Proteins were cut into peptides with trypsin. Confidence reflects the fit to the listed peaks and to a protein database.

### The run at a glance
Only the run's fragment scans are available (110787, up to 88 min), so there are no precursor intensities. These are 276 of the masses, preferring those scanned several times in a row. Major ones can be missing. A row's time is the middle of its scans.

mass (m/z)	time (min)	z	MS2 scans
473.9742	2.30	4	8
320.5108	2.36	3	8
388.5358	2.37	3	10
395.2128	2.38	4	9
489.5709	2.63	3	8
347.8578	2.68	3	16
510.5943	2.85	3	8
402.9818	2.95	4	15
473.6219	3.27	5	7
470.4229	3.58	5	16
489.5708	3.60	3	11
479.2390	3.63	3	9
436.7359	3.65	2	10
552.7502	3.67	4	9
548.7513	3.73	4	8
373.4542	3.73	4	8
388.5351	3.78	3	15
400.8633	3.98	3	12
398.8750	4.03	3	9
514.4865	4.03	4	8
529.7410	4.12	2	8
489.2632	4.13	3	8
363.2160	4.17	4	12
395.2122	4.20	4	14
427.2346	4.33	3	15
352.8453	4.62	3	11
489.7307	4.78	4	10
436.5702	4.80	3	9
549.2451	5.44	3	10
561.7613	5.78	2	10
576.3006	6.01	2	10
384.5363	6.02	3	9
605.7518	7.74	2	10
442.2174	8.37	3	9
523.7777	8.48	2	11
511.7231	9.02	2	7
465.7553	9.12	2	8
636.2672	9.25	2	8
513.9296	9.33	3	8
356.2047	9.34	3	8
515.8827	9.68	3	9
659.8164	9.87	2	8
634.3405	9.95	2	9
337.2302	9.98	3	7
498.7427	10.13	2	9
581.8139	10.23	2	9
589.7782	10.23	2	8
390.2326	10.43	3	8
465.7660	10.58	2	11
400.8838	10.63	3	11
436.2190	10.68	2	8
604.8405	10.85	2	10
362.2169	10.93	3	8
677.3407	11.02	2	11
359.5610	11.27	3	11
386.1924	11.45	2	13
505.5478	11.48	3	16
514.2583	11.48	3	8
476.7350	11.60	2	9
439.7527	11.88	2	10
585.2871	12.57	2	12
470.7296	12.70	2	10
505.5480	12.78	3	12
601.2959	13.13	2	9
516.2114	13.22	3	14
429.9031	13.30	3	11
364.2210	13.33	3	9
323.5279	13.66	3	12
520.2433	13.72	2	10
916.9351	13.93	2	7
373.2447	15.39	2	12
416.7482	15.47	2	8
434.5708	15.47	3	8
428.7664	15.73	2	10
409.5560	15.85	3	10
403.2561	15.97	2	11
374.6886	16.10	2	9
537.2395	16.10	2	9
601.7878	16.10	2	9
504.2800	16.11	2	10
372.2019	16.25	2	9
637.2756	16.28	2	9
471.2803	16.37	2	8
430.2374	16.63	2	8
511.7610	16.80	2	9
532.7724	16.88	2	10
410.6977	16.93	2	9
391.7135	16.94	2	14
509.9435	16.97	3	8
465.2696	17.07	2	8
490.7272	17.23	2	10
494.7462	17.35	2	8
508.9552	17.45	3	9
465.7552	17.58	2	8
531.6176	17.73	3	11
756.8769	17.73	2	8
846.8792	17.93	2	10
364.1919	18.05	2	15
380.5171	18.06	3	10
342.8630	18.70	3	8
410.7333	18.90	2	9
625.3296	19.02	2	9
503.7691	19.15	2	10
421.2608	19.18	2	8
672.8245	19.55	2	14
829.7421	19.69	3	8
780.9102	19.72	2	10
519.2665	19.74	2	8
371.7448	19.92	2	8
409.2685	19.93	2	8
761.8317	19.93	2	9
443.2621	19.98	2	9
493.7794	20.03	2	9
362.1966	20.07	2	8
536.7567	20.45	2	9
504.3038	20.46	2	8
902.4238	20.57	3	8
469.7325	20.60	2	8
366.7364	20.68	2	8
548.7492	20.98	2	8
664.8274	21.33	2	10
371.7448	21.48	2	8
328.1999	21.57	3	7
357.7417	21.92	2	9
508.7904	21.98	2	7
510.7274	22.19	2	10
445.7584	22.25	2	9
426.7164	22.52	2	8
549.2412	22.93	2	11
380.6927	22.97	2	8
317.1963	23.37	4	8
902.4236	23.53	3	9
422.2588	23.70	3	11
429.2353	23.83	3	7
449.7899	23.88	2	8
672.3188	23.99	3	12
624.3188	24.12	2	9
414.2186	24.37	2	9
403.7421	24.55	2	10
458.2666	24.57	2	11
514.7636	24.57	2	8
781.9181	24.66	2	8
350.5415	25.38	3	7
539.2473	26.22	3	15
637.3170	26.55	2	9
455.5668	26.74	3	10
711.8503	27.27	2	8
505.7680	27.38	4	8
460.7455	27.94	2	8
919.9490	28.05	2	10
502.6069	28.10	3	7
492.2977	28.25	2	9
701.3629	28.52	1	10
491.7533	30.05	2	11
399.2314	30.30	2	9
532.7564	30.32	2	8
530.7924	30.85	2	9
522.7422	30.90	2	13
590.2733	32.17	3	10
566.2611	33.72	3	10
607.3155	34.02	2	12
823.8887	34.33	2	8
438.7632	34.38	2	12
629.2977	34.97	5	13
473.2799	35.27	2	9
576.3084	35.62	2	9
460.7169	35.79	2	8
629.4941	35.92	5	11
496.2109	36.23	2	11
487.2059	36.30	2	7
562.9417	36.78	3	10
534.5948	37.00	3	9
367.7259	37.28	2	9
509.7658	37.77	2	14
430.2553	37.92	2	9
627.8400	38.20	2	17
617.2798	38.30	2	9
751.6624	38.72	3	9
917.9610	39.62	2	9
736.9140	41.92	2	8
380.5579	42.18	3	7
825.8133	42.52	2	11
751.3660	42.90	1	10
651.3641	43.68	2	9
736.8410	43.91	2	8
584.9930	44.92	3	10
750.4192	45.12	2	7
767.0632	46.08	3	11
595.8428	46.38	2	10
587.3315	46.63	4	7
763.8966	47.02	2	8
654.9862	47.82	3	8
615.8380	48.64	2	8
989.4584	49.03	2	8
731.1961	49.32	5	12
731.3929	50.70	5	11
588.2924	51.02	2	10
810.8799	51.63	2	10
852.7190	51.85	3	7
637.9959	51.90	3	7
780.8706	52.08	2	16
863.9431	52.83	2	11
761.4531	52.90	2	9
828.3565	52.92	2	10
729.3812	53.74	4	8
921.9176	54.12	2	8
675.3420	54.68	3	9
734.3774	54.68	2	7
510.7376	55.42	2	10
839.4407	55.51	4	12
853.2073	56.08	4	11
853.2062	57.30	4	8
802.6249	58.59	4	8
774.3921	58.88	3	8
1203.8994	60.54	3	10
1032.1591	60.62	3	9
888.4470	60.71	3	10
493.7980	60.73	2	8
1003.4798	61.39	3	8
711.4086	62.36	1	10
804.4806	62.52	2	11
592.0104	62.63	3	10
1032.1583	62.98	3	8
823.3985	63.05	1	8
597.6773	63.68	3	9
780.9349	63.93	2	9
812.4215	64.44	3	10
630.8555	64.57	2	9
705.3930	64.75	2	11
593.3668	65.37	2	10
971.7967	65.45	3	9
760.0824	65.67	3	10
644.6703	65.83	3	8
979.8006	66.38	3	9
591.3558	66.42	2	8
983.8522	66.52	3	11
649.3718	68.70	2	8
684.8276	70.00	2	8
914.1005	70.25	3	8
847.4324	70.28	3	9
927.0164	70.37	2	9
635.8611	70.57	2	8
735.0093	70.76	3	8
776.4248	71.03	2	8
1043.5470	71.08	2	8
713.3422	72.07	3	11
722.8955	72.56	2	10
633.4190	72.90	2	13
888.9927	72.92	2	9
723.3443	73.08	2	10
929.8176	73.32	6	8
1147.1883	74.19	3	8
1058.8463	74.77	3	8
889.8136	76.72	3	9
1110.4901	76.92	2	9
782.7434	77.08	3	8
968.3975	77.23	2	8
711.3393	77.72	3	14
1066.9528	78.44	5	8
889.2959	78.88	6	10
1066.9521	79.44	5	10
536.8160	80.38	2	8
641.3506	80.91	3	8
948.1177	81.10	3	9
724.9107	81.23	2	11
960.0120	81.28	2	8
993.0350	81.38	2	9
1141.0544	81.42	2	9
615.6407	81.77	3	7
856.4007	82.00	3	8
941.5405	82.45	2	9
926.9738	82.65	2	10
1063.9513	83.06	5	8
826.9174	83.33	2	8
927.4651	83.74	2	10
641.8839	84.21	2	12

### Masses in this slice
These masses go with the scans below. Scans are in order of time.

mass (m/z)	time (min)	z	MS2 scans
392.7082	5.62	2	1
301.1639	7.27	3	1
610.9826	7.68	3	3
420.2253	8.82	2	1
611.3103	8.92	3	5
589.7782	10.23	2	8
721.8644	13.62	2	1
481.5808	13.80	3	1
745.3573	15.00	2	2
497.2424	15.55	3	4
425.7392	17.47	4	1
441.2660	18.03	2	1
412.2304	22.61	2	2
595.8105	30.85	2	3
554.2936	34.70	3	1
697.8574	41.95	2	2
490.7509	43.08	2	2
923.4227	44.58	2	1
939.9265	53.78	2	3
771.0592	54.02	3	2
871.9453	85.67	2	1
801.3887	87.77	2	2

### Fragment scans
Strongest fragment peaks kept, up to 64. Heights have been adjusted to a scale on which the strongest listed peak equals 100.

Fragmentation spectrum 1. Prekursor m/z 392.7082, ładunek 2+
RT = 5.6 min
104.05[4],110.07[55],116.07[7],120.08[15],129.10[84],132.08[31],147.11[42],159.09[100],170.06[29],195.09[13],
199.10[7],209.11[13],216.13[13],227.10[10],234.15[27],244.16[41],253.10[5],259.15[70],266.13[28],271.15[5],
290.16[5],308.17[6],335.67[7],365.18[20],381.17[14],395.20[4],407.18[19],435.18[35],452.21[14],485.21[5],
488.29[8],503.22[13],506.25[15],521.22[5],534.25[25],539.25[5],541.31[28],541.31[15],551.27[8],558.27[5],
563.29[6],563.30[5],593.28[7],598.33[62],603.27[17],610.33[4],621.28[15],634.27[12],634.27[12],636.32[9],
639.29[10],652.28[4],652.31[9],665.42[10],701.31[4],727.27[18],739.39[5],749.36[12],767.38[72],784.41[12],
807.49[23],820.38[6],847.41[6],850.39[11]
Top hit: WGHAVSK (near certain)
Fragment assignments:
147.11	y1
234.15	y2
541.31	y5
598.33	y6
381.17	b3
551.27	b5
216.13	y2-H2O
784.41	parent
266.13	int(GHA)
308.17	int(HAV)
395.20	int(HAVS)
110.07	H immonium
159.09	W immonium

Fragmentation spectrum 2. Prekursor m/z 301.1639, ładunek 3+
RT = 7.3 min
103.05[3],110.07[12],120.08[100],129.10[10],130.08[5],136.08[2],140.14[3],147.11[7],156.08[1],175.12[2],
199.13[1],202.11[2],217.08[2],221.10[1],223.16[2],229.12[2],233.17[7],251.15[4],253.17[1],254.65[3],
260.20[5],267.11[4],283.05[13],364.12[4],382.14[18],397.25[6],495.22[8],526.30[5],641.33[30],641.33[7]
Top hit: FIDEHLK (near certain)
Fragment assignments:
147.11	y1
260.20	y2
397.25	y3
199.13	y3²⁺
526.30	y4
641.33	y5
129.10	y1-H2O
254.65	y4-H2O²⁺
233.17	a2
223.16	int(HL-CO)
229.12	int(ID)
251.15	int(HL)
267.11	int(EH)
364.12	int(DEH-H2O)
382.14	int(DEH)
495.22	int(IDEH)
110.07	H immonium
120.08	F immonium

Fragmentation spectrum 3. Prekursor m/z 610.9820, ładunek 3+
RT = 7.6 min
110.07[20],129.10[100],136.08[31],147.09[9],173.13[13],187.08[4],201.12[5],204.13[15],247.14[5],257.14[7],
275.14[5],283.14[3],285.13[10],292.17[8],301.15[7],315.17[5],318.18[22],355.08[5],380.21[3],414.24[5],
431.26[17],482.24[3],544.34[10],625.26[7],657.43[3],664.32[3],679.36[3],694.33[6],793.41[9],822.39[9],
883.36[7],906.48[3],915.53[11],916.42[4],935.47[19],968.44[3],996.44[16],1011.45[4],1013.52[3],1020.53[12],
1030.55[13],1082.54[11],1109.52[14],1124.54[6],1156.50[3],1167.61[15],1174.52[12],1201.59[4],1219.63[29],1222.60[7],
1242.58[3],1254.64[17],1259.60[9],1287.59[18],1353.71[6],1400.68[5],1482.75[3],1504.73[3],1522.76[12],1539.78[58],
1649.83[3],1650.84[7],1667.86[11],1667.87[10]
Top hit: YKGEVSHDGSNLIINGK (near certain)
Fragment assignments:
204.13	y2
318.18	y3
431.26	y4
544.34	y5
657.43	y6
915.53	y9
1030.55	y10
1167.61	y11
1254.64	y12
1353.71	y13
1482.75	y14
1539.78	y15
1667.87	y16
292.17	b2
664.32	b6
916.42	b8
1174.52	b11
1287.59	b12
1400.68	b13
129.10	y1-H2O
301.15	y3-NH3
414.24	y4-NH3
1013.52	y10-NH3
1522.76	y15-NH3
1650.84	y16-NH3
275.14	b2-NH3
1156.50	b11-H2O
1259.60	a12
315.17	int(KGE)
110.07	H immonium
136.08	Y immonium

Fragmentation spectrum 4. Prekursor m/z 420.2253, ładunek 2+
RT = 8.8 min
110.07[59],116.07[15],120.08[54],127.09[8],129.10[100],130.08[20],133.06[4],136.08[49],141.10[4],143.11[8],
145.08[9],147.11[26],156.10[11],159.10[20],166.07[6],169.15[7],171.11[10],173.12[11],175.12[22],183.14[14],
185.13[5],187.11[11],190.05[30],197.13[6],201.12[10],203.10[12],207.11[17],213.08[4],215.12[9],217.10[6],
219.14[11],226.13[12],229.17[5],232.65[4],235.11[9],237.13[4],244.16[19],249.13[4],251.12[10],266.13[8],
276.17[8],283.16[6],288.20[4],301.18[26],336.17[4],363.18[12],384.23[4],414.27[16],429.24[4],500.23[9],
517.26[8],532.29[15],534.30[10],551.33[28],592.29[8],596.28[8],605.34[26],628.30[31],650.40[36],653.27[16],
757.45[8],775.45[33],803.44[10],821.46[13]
Top hit: [Acetyl]-M[Oxidation]VHLGPK (near certain)
Fragment assignments:
147.11	y1
301.18	y3
414.27	y4
551.33	y5
276.17	y5²⁺
650.40	y6
190.05	b1
596.28	b5
534.30	y5-NH3
110.07	H immonium

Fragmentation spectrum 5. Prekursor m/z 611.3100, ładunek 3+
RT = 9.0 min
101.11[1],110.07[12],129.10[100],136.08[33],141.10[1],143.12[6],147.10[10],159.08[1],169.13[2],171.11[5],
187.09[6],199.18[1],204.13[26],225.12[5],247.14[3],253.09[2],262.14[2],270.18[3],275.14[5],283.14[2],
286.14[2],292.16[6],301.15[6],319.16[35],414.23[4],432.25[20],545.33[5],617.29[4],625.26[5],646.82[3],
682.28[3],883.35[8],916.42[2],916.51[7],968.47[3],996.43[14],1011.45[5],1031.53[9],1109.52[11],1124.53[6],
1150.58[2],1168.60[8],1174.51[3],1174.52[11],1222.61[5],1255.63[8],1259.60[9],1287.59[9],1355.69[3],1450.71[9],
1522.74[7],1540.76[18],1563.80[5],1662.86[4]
Relative to scan 3, the neutral mass is about 0.98 Da heavier. Recurring here: scan 3's b2, b8, b11, b12 and y2. Moved by the same mass: scan 3's y3 to 319.16, y4 to 432.25, y5 to 545.33, y9 to 916.51, y10 to 1031.53.
Top hit: YKGEVSHDGSNLIIN[Deamidated]GK (near certain)
Fragment assignments:
204.13	y2
319.16	y3
432.25	y4
545.33	y5
916.51	y9
1031.53	y10
1168.60	y11
1255.63	y12
1540.76	y15
292.16	b2
916.42	b8
1174.52	b11
1287.59	b12
129.10	y1-H2O
301.15	y3-H2O
414.23	y4-H2O
1150.58	y11-H2O
1522.74	y15-H2O
275.14	b2-NH3
1259.60	a12
253.09	int(HD)
286.14	int(GEV)
101.11	K immonium
110.07	H immonium
136.08	Y immonium

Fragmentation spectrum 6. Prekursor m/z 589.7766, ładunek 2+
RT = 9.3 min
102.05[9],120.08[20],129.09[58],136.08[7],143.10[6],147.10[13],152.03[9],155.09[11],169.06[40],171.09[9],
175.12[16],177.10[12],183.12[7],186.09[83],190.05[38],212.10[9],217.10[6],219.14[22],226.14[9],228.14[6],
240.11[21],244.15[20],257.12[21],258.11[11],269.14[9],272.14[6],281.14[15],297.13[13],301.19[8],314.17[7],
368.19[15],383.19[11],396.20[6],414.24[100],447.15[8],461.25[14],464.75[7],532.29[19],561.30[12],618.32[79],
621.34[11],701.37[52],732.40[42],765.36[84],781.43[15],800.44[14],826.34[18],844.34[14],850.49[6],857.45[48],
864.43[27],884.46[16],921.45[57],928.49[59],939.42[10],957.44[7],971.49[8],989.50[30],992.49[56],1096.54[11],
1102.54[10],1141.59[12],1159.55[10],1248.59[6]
Top hit: [Acetyl]-M[Oxidation]EQLSAANTR (very likely)
Fragment assignments:
175.12	y1
461.25	y4
532.29	y5
732.40	y7
989.50	y9
190.05	b1
447.15	b3
971.49	y9-H2O
102.05	E immonium

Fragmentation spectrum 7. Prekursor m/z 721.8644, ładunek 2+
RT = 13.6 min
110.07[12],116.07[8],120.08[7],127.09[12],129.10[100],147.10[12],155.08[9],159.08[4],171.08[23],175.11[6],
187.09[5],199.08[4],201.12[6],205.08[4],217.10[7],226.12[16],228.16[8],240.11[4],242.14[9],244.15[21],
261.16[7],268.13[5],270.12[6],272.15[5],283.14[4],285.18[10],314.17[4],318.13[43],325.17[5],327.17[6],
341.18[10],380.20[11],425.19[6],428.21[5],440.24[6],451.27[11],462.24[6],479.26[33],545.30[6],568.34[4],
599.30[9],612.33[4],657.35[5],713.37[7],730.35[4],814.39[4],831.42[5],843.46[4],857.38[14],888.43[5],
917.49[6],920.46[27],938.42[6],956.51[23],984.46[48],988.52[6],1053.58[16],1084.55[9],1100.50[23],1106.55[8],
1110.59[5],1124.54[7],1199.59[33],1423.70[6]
Top hit: DKPNAGFTGPDVKP (near certain)
Fragment assignments:
116.07	y1
612.33	y6
988.52	y10
341.18	b3
730.35	b7
831.42	b8
888.43	b9
1100.50	b11
1199.59	b12
1084.55	y11-H2O
226.12	b2-H2O
713.37	parent-NH3²⁺
120.08	F immonium

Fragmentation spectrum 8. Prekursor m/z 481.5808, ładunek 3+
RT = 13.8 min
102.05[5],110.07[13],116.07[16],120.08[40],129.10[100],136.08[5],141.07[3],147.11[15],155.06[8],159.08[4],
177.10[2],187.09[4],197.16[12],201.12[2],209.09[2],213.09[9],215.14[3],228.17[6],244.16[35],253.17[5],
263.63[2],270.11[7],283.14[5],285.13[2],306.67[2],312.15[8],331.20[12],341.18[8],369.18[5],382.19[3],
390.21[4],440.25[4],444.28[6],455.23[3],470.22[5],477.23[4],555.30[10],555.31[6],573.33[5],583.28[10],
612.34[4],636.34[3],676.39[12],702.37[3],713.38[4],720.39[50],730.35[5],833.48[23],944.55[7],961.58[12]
The same neutral mass as scan 7, at another charge and at about the same time. Shared peaks include that scan's b3, b7, y1 and y6.
Top hit: DKPNAGFTGPDVKP (near certain)
Fragment assignments:
116.07	y1
555.31	y5
612.34	y6
306.67	y6²⁺
713.38	y7
341.18	b3
455.23	b4
263.63	b5²⁺
583.28	b6
730.35	b7
440.25	y4-H2O
283.14	b6-H2O²⁺
270.11	int(GPD)
369.18	int(GPDV)
120.08	F immonium

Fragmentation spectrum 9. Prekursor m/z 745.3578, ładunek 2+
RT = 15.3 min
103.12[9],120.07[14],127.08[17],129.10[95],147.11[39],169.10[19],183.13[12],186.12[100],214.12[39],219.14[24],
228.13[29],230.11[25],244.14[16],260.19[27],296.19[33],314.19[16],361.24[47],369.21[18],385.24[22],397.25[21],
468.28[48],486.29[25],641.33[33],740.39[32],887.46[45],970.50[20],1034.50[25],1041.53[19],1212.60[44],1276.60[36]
Top hit: NVGNAM[Oxidation]FVDEHLK (near certain)
Fragment assignments:
260.19	y2
397.25	y3
641.33	y5
740.39	y6
887.46	y7
1034.50	y8
1276.60	y11
214.12	b2
129.10	y1-H2O
970.50	y8-CH4SO
1041.53	y9-CH4SO
1212.60	y11-CH4SO
186.12	a2

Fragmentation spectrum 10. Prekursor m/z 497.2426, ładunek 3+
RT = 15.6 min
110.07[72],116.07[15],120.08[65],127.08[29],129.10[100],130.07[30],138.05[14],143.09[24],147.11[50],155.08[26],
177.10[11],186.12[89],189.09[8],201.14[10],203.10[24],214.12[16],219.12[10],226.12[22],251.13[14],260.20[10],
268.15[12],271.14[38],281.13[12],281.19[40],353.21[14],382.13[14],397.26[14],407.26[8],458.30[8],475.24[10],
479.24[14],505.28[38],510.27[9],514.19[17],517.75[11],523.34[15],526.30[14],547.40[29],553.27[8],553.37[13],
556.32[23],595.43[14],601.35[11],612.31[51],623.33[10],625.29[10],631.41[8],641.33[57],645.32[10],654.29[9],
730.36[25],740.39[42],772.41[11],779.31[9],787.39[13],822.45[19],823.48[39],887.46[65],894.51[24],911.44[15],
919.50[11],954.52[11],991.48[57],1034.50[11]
The same neutral mass as scan 9, in a different charge state and at about the same time. Shared peaks include scan 9's b2, y2, y3, y5, y6, y7 and y8.
Top hit: NVGNAM[Oxidation]FVDEHLK (near certain)
Fragment assignments:
147.11	y1
260.20	y2
397.26	y3
526.30	y4
641.33	y5
740.39	y6
887.46	y7
1034.50	y8
517.75	y8²⁺
553.27	y9²⁺
214.12	b2
271.14	b3
186.12	a2
110.07	H immonium
120.08	F immonium

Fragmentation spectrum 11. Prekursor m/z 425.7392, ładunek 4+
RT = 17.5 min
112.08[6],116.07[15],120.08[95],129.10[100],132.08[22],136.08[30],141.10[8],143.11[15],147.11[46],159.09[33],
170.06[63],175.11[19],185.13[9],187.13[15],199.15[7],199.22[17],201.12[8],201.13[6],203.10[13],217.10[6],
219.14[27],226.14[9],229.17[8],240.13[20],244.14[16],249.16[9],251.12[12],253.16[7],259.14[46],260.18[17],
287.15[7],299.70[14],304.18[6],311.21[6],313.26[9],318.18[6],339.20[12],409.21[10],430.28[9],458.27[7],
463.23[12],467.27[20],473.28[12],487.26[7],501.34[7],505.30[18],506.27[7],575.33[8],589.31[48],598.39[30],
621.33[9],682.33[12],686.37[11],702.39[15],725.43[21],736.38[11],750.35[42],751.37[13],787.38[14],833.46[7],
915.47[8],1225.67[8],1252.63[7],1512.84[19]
Top hit: WFRPEQEKPAAVLK selected as M+1 (toss-up)
Fragment assignments:
501.34	y5
598.39	y6
299.70	y6²⁺
1512.84	y13
129.10	y1-H2O
1252.63	b10-NH3
120.08	F immonium
159.09	W immonium

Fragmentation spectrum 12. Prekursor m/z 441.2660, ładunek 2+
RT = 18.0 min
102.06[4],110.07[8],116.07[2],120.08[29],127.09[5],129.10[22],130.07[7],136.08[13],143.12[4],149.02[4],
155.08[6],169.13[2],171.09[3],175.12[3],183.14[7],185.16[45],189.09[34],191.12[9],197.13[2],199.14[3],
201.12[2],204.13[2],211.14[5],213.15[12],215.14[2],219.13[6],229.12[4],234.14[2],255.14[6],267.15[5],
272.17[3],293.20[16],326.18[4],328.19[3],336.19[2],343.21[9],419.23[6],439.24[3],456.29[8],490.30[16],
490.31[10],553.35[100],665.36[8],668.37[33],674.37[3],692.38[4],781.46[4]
Top hit: no reliable match

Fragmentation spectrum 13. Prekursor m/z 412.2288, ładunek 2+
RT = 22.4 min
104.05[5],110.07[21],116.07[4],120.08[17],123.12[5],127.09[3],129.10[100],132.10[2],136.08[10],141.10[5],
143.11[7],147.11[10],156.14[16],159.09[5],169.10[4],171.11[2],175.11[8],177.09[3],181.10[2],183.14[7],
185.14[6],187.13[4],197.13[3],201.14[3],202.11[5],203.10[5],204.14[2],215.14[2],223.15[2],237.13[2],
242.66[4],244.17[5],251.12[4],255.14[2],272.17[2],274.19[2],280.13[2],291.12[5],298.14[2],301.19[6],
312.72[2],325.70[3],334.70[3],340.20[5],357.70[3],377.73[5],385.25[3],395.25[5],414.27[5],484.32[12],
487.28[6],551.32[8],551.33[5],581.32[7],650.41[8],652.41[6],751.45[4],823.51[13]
Relative to scan 4, this peptide measures about 15.99 Da lighter. Shared peaks include that scan's y1, y3, y4 and y5.
Top hit: [Acetyl]-MVHLGPK (near certain)
Fragment assignments:
147.11	y1
244.17	y2
301.19	y3
414.27	y4
551.33	y5
325.70	y6²⁺
129.10	y1-H2O
104.05	M immonium
110.07	H immonium

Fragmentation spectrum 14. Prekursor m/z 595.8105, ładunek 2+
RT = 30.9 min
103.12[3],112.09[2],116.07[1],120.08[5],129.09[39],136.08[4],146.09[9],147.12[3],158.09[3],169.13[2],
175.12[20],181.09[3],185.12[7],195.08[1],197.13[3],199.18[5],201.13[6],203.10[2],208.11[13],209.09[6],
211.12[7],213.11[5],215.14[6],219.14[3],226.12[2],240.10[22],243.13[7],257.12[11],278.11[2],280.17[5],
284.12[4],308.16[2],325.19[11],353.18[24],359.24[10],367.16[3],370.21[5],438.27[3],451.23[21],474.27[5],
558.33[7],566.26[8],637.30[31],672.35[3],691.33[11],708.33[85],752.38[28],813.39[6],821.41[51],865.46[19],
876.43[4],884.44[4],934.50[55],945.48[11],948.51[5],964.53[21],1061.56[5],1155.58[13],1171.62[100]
Top hit: QQLIAADFER (near certain)
Fragment assignments:
175.12	y1
451.23	y3
566.26	y4
637.30	y5
708.33	y6
821.41	y7
934.50	y8
257.12	b2
370.21	b3
158.09	y1-NH3
240.10	b2-NH3
353.18	b3-NH3
112.09	R-NH3 immonium
120.08	F immonium

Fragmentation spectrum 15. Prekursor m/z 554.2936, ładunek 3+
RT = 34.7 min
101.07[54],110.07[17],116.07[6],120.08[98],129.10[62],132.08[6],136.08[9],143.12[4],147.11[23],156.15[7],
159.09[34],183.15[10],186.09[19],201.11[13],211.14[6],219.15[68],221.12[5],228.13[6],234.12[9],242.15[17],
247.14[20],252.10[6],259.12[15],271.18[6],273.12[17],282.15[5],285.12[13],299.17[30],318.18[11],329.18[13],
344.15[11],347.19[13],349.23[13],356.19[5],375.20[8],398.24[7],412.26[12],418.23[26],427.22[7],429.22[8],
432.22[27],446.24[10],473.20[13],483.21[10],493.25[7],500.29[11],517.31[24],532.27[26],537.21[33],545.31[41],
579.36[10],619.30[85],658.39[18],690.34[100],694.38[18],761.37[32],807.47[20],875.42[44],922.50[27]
Top hit: FVQGLLQNAASNAEAK (near certain)
Fragment assignments:
147.11	y1
347.19	y3
418.23	y4
532.27	y5
619.30	y6
690.34	y7
761.37	y8
875.42	y9
247.14	b2
375.20	b3
432.22	b4
545.31	b5
658.39	b6
329.18	y3-H2O
201.11	y4-NH3²⁺
493.25	y10-H2O²⁺
219.15	a2
517.31	a5
186.09	int(QG)
228.13	int(VQ)
273.12	int(ASN)
299.17	int(QGL)
344.15	int(NAAS)
356.19	int(LQN)
398.24	int(VQGL)
412.26	int(QGLL)
101.07	Q immonium
120.08	F immonium

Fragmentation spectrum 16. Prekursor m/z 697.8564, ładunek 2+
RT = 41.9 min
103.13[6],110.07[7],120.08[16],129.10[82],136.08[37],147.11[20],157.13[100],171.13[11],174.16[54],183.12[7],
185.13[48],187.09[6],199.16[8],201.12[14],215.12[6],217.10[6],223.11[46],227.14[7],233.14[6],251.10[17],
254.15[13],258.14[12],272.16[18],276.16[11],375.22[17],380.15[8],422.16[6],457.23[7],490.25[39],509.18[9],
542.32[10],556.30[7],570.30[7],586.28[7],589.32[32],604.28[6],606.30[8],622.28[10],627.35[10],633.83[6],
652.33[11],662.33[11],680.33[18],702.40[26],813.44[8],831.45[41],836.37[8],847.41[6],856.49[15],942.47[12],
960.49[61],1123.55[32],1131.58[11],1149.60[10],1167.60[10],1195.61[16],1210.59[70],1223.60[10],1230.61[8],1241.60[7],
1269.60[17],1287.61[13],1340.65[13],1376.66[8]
Top hit: ALSYEELVDVEK (near certain)
Fragment assignments:
276.16	y2
375.22	y3
490.25	y4
589.32	y5
702.40	y6
831.45	y7
960.49	y8
1123.55	y9
1210.59	y10
185.13	b2
272.16	b3
129.10	y1-H2O
813.44	y7-H2O
942.47	y8-H2O
254.15	b3-H2O
157.13	a2
223.11	int(SY-CO)
251.10	int(SY)
380.15	int(SYE)
422.16	int(YEE)
457.23	int(ELVD)
136.08	Y immonium

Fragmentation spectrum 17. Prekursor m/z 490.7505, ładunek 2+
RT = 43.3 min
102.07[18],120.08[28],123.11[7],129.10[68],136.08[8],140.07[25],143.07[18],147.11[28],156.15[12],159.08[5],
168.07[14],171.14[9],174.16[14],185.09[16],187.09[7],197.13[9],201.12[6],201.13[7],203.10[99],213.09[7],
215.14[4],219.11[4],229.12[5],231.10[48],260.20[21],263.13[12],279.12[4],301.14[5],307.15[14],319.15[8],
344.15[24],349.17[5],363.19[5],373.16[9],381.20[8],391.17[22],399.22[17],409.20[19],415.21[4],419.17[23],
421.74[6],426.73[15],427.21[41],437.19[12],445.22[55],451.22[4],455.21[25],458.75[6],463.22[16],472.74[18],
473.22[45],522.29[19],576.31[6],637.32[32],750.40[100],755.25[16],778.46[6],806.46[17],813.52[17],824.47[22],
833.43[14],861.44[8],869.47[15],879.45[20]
Top hit: TELDDFLK (near certain)
Fragment assignments:
147.11	y1
260.20	y2
522.29	y4
637.32	y5
750.40	y6
879.45	y7
231.10	b2
129.10	y1-H2O
861.44	y7-H2O
213.09	b2-H2O
203.10	a2
120.08	F immonium

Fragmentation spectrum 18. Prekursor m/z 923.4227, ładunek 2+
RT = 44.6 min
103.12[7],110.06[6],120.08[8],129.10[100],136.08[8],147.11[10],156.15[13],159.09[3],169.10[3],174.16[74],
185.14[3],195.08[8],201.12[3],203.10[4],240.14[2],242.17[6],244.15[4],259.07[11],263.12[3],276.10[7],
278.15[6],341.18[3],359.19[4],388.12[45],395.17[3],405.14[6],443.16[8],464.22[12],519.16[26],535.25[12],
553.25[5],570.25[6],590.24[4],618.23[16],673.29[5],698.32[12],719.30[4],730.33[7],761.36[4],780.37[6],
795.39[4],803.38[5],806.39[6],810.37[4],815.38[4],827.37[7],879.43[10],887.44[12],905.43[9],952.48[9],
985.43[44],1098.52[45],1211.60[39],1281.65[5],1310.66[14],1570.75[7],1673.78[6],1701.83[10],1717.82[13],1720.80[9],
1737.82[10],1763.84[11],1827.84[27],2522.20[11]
Top hit: QM[Oxidation]EMVILGTEYAGEMK (near certain)
Fragment assignments:
278.15	y2
464.22	y4
535.25	y5
698.32	y6
827.37	y7
985.43	y9
1098.52	y10
1211.60	y11
1310.66	y12
1570.75	y14
276.10	b2
405.14	b3
129.10	y1-H2O
259.07	b2-NH3
388.12	b3-NH3
519.16	b4-NH3
618.23	b5-NH3
730.33	b6-H2O
136.08	Y immonium

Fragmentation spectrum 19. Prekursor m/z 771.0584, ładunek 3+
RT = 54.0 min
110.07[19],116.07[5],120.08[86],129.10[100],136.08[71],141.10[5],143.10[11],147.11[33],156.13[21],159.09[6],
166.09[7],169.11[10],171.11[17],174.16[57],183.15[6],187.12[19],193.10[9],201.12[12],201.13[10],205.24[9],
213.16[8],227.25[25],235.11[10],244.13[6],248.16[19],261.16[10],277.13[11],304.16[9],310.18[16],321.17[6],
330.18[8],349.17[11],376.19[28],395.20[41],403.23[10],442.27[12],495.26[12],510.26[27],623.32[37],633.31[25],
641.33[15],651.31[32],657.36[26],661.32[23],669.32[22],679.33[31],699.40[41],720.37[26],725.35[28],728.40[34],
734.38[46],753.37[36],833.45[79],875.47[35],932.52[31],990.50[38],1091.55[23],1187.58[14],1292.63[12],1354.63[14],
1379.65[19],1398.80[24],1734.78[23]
Top hit: LPVHN[Deamidated]TAVVSSNTDFAFSLYK (very likely)
Fragment assignments:
310.18	y2
657.36	y5
728.40	y6
875.47	y7
990.50	y8
1091.55	y9
1292.63	y11
1379.65	y12
734.38	b7
833.45	b8
932.52	b9
1187.58	y10-H2O
183.15	a2
110.07	H immonium
120.08	F immonium
136.08	Y immonium

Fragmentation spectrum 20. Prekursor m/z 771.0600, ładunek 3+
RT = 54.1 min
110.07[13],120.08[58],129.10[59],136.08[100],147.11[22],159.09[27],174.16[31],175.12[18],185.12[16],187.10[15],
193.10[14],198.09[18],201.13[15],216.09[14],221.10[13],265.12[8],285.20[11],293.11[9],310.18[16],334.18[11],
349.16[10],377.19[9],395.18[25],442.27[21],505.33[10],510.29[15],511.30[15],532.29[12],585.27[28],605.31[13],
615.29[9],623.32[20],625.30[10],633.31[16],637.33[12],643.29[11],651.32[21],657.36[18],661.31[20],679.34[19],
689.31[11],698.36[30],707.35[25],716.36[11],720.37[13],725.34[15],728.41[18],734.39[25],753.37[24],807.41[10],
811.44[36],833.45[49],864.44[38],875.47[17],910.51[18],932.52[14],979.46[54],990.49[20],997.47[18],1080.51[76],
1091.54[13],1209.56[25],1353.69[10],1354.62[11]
Same precursor as scan 19 and at about the same time. Recurring here: that scan's b7, b8, b9, y5, y6, y7, y8 and y9.
Top hit: LPVHN[Deamidated]TAVVSSNTDFAFSLYK (likely)
Fragment assignments:
510.29	y4
657.36	y5
728.41	y6
875.47	y7
990.49	y8
1091.54	y9
734.39	b7
833.45	b8
932.52	b9
716.36	b7-H2O
110.07	H immonium
120.08	F immonium
136.08	Y immonium

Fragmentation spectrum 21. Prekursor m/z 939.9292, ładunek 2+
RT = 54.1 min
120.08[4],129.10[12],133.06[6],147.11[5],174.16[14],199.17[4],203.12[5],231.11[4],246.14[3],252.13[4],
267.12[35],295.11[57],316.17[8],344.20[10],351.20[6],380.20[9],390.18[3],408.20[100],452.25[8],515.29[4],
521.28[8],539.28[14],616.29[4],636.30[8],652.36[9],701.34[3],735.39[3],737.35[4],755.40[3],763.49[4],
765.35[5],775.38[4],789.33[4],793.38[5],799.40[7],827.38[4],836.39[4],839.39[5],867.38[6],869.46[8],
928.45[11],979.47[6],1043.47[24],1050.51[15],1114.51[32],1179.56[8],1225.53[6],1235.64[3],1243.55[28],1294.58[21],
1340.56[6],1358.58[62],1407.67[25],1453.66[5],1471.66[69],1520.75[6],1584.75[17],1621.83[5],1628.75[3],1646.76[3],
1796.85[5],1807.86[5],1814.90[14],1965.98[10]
Top hit: M[Oxidation]FILDEADEM[Oxidation]LSTGFK (near certain)
Fragment assignments:
147.11	y1
351.20	y3
452.25	y4
539.28	y5
799.40	y7
928.45	y8
1043.47	y9
1114.51	y10
1243.55	y11
1358.58	y12
1471.66	y13
1584.75	y14
295.11	b2
408.20	b3
521.28	b4
636.30	b5
765.35	b6
836.39	b7
1340.56	b11
129.10	y1-H2O
979.47	y9-CH4SO
1050.51	y10-CH4SO
1179.56	y11-CH4SO
1225.53	y11-H2O
1294.58	y12-CH4SO
1407.67	y13-CH4SO
1453.66	y13-H2O
1520.75	y14-CH4SO
231.11	b2-CH4SO
344.20	b3-CH4SO
390.18	b3-H2O
267.12	a2
380.20	a3
737.35	a6
120.08	F immonium

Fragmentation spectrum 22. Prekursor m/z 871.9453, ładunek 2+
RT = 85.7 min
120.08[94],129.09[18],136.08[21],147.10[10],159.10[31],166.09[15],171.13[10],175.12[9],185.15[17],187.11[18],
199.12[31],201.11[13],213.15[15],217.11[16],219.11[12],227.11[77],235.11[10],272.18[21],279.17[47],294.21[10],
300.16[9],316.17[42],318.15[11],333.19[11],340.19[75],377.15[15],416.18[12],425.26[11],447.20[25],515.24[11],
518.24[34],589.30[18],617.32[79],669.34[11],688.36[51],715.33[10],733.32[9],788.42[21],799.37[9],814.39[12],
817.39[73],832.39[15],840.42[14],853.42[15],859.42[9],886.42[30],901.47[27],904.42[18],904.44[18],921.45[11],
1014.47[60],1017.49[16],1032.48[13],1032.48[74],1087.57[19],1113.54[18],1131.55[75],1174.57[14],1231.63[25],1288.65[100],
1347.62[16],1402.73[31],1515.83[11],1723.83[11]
Top hit: W[Oxidation]IMAVAESQVFSVLF (toss-up); WIM[Oxidation]AVAESQVFSVLF (toss-up)
Fragment assignments for the first candidate:
166.09	y1
279.17	y2
316.17	b2
447.20	b3
518.24	b4
617.32	b5
688.36	b6
817.39	b7
904.42	b8
1032.48	b9
1131.55	b10
799.37	b7-H2O
886.42	b8-H2O
1014.47	b9-H2O
1113.54	b10-H2O
1347.62	b12-H2O
187.11	int(SV)
120.08	F immonium

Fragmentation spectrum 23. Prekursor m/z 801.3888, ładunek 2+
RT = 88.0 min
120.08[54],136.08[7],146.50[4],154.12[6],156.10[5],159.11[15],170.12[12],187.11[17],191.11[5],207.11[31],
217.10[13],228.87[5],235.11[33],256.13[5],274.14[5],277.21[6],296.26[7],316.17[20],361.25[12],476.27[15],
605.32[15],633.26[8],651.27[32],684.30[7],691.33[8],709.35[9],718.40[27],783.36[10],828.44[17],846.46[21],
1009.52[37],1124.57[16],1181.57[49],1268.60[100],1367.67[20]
Top hit: FSVSGDYQLEDTLK (near certain)
Fragment assignments:
361.25	y3
476.27	y4
605.32	y5
718.40	y6
846.46	y7
1009.52	y8
1181.57	y10
1268.60	y11
1367.67	y12
235.11	b2
217.10	b2-H2O
316.17	b3-H2O
207.11	a2
159.11	int(SV-CO)
187.11	int(SV)
256.13	int(SVS-H2O)
274.14	int(SVS)
120.08	F immonium
136.08	Y immonium

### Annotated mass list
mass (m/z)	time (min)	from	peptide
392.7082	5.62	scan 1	WGHAVSK
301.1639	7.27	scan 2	FIDEHLK
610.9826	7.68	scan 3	YKGEVSHDGSNLIINGK
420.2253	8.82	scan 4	[Acetyl]-M[Oxidation]VHLGPK
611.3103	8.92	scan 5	YKGEVSHDGSNLIIN[Deamidated]GK
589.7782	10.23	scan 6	[Acetyl]-M[Oxidation]EQLSAANTR
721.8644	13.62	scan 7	DKPNAGFTGPDVKP
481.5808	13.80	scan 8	DKPNAGFTGPDVKP
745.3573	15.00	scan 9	NVGNAM[Oxidation]FVDEHLK
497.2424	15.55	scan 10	NVGNAM[Oxidation]FVDEHLK
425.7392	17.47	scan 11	WFRPEQEKPAAVLK selected as M+1 (uncertain)
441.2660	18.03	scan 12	no label
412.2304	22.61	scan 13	[Acetyl]-MVHLGPK
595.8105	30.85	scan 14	QQLIAADFER
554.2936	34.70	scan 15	FVQGLLQNAASNAEAK
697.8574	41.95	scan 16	ALSYEELVDVEK
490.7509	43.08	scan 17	TELDDFLK
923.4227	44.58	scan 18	QM[Oxidation]EMVILGTEYAGEMK
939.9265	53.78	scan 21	M[Oxidation]FILDEADEM[Oxidation]LSTGFK
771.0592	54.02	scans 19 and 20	LPVHN[Deamidated]TAVVSSNTDFAFSLYK
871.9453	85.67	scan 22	W[Oxidation]IMAVAESQVFSVLF (site uncertain)
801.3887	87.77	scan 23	FSVSGDYQLEDTLK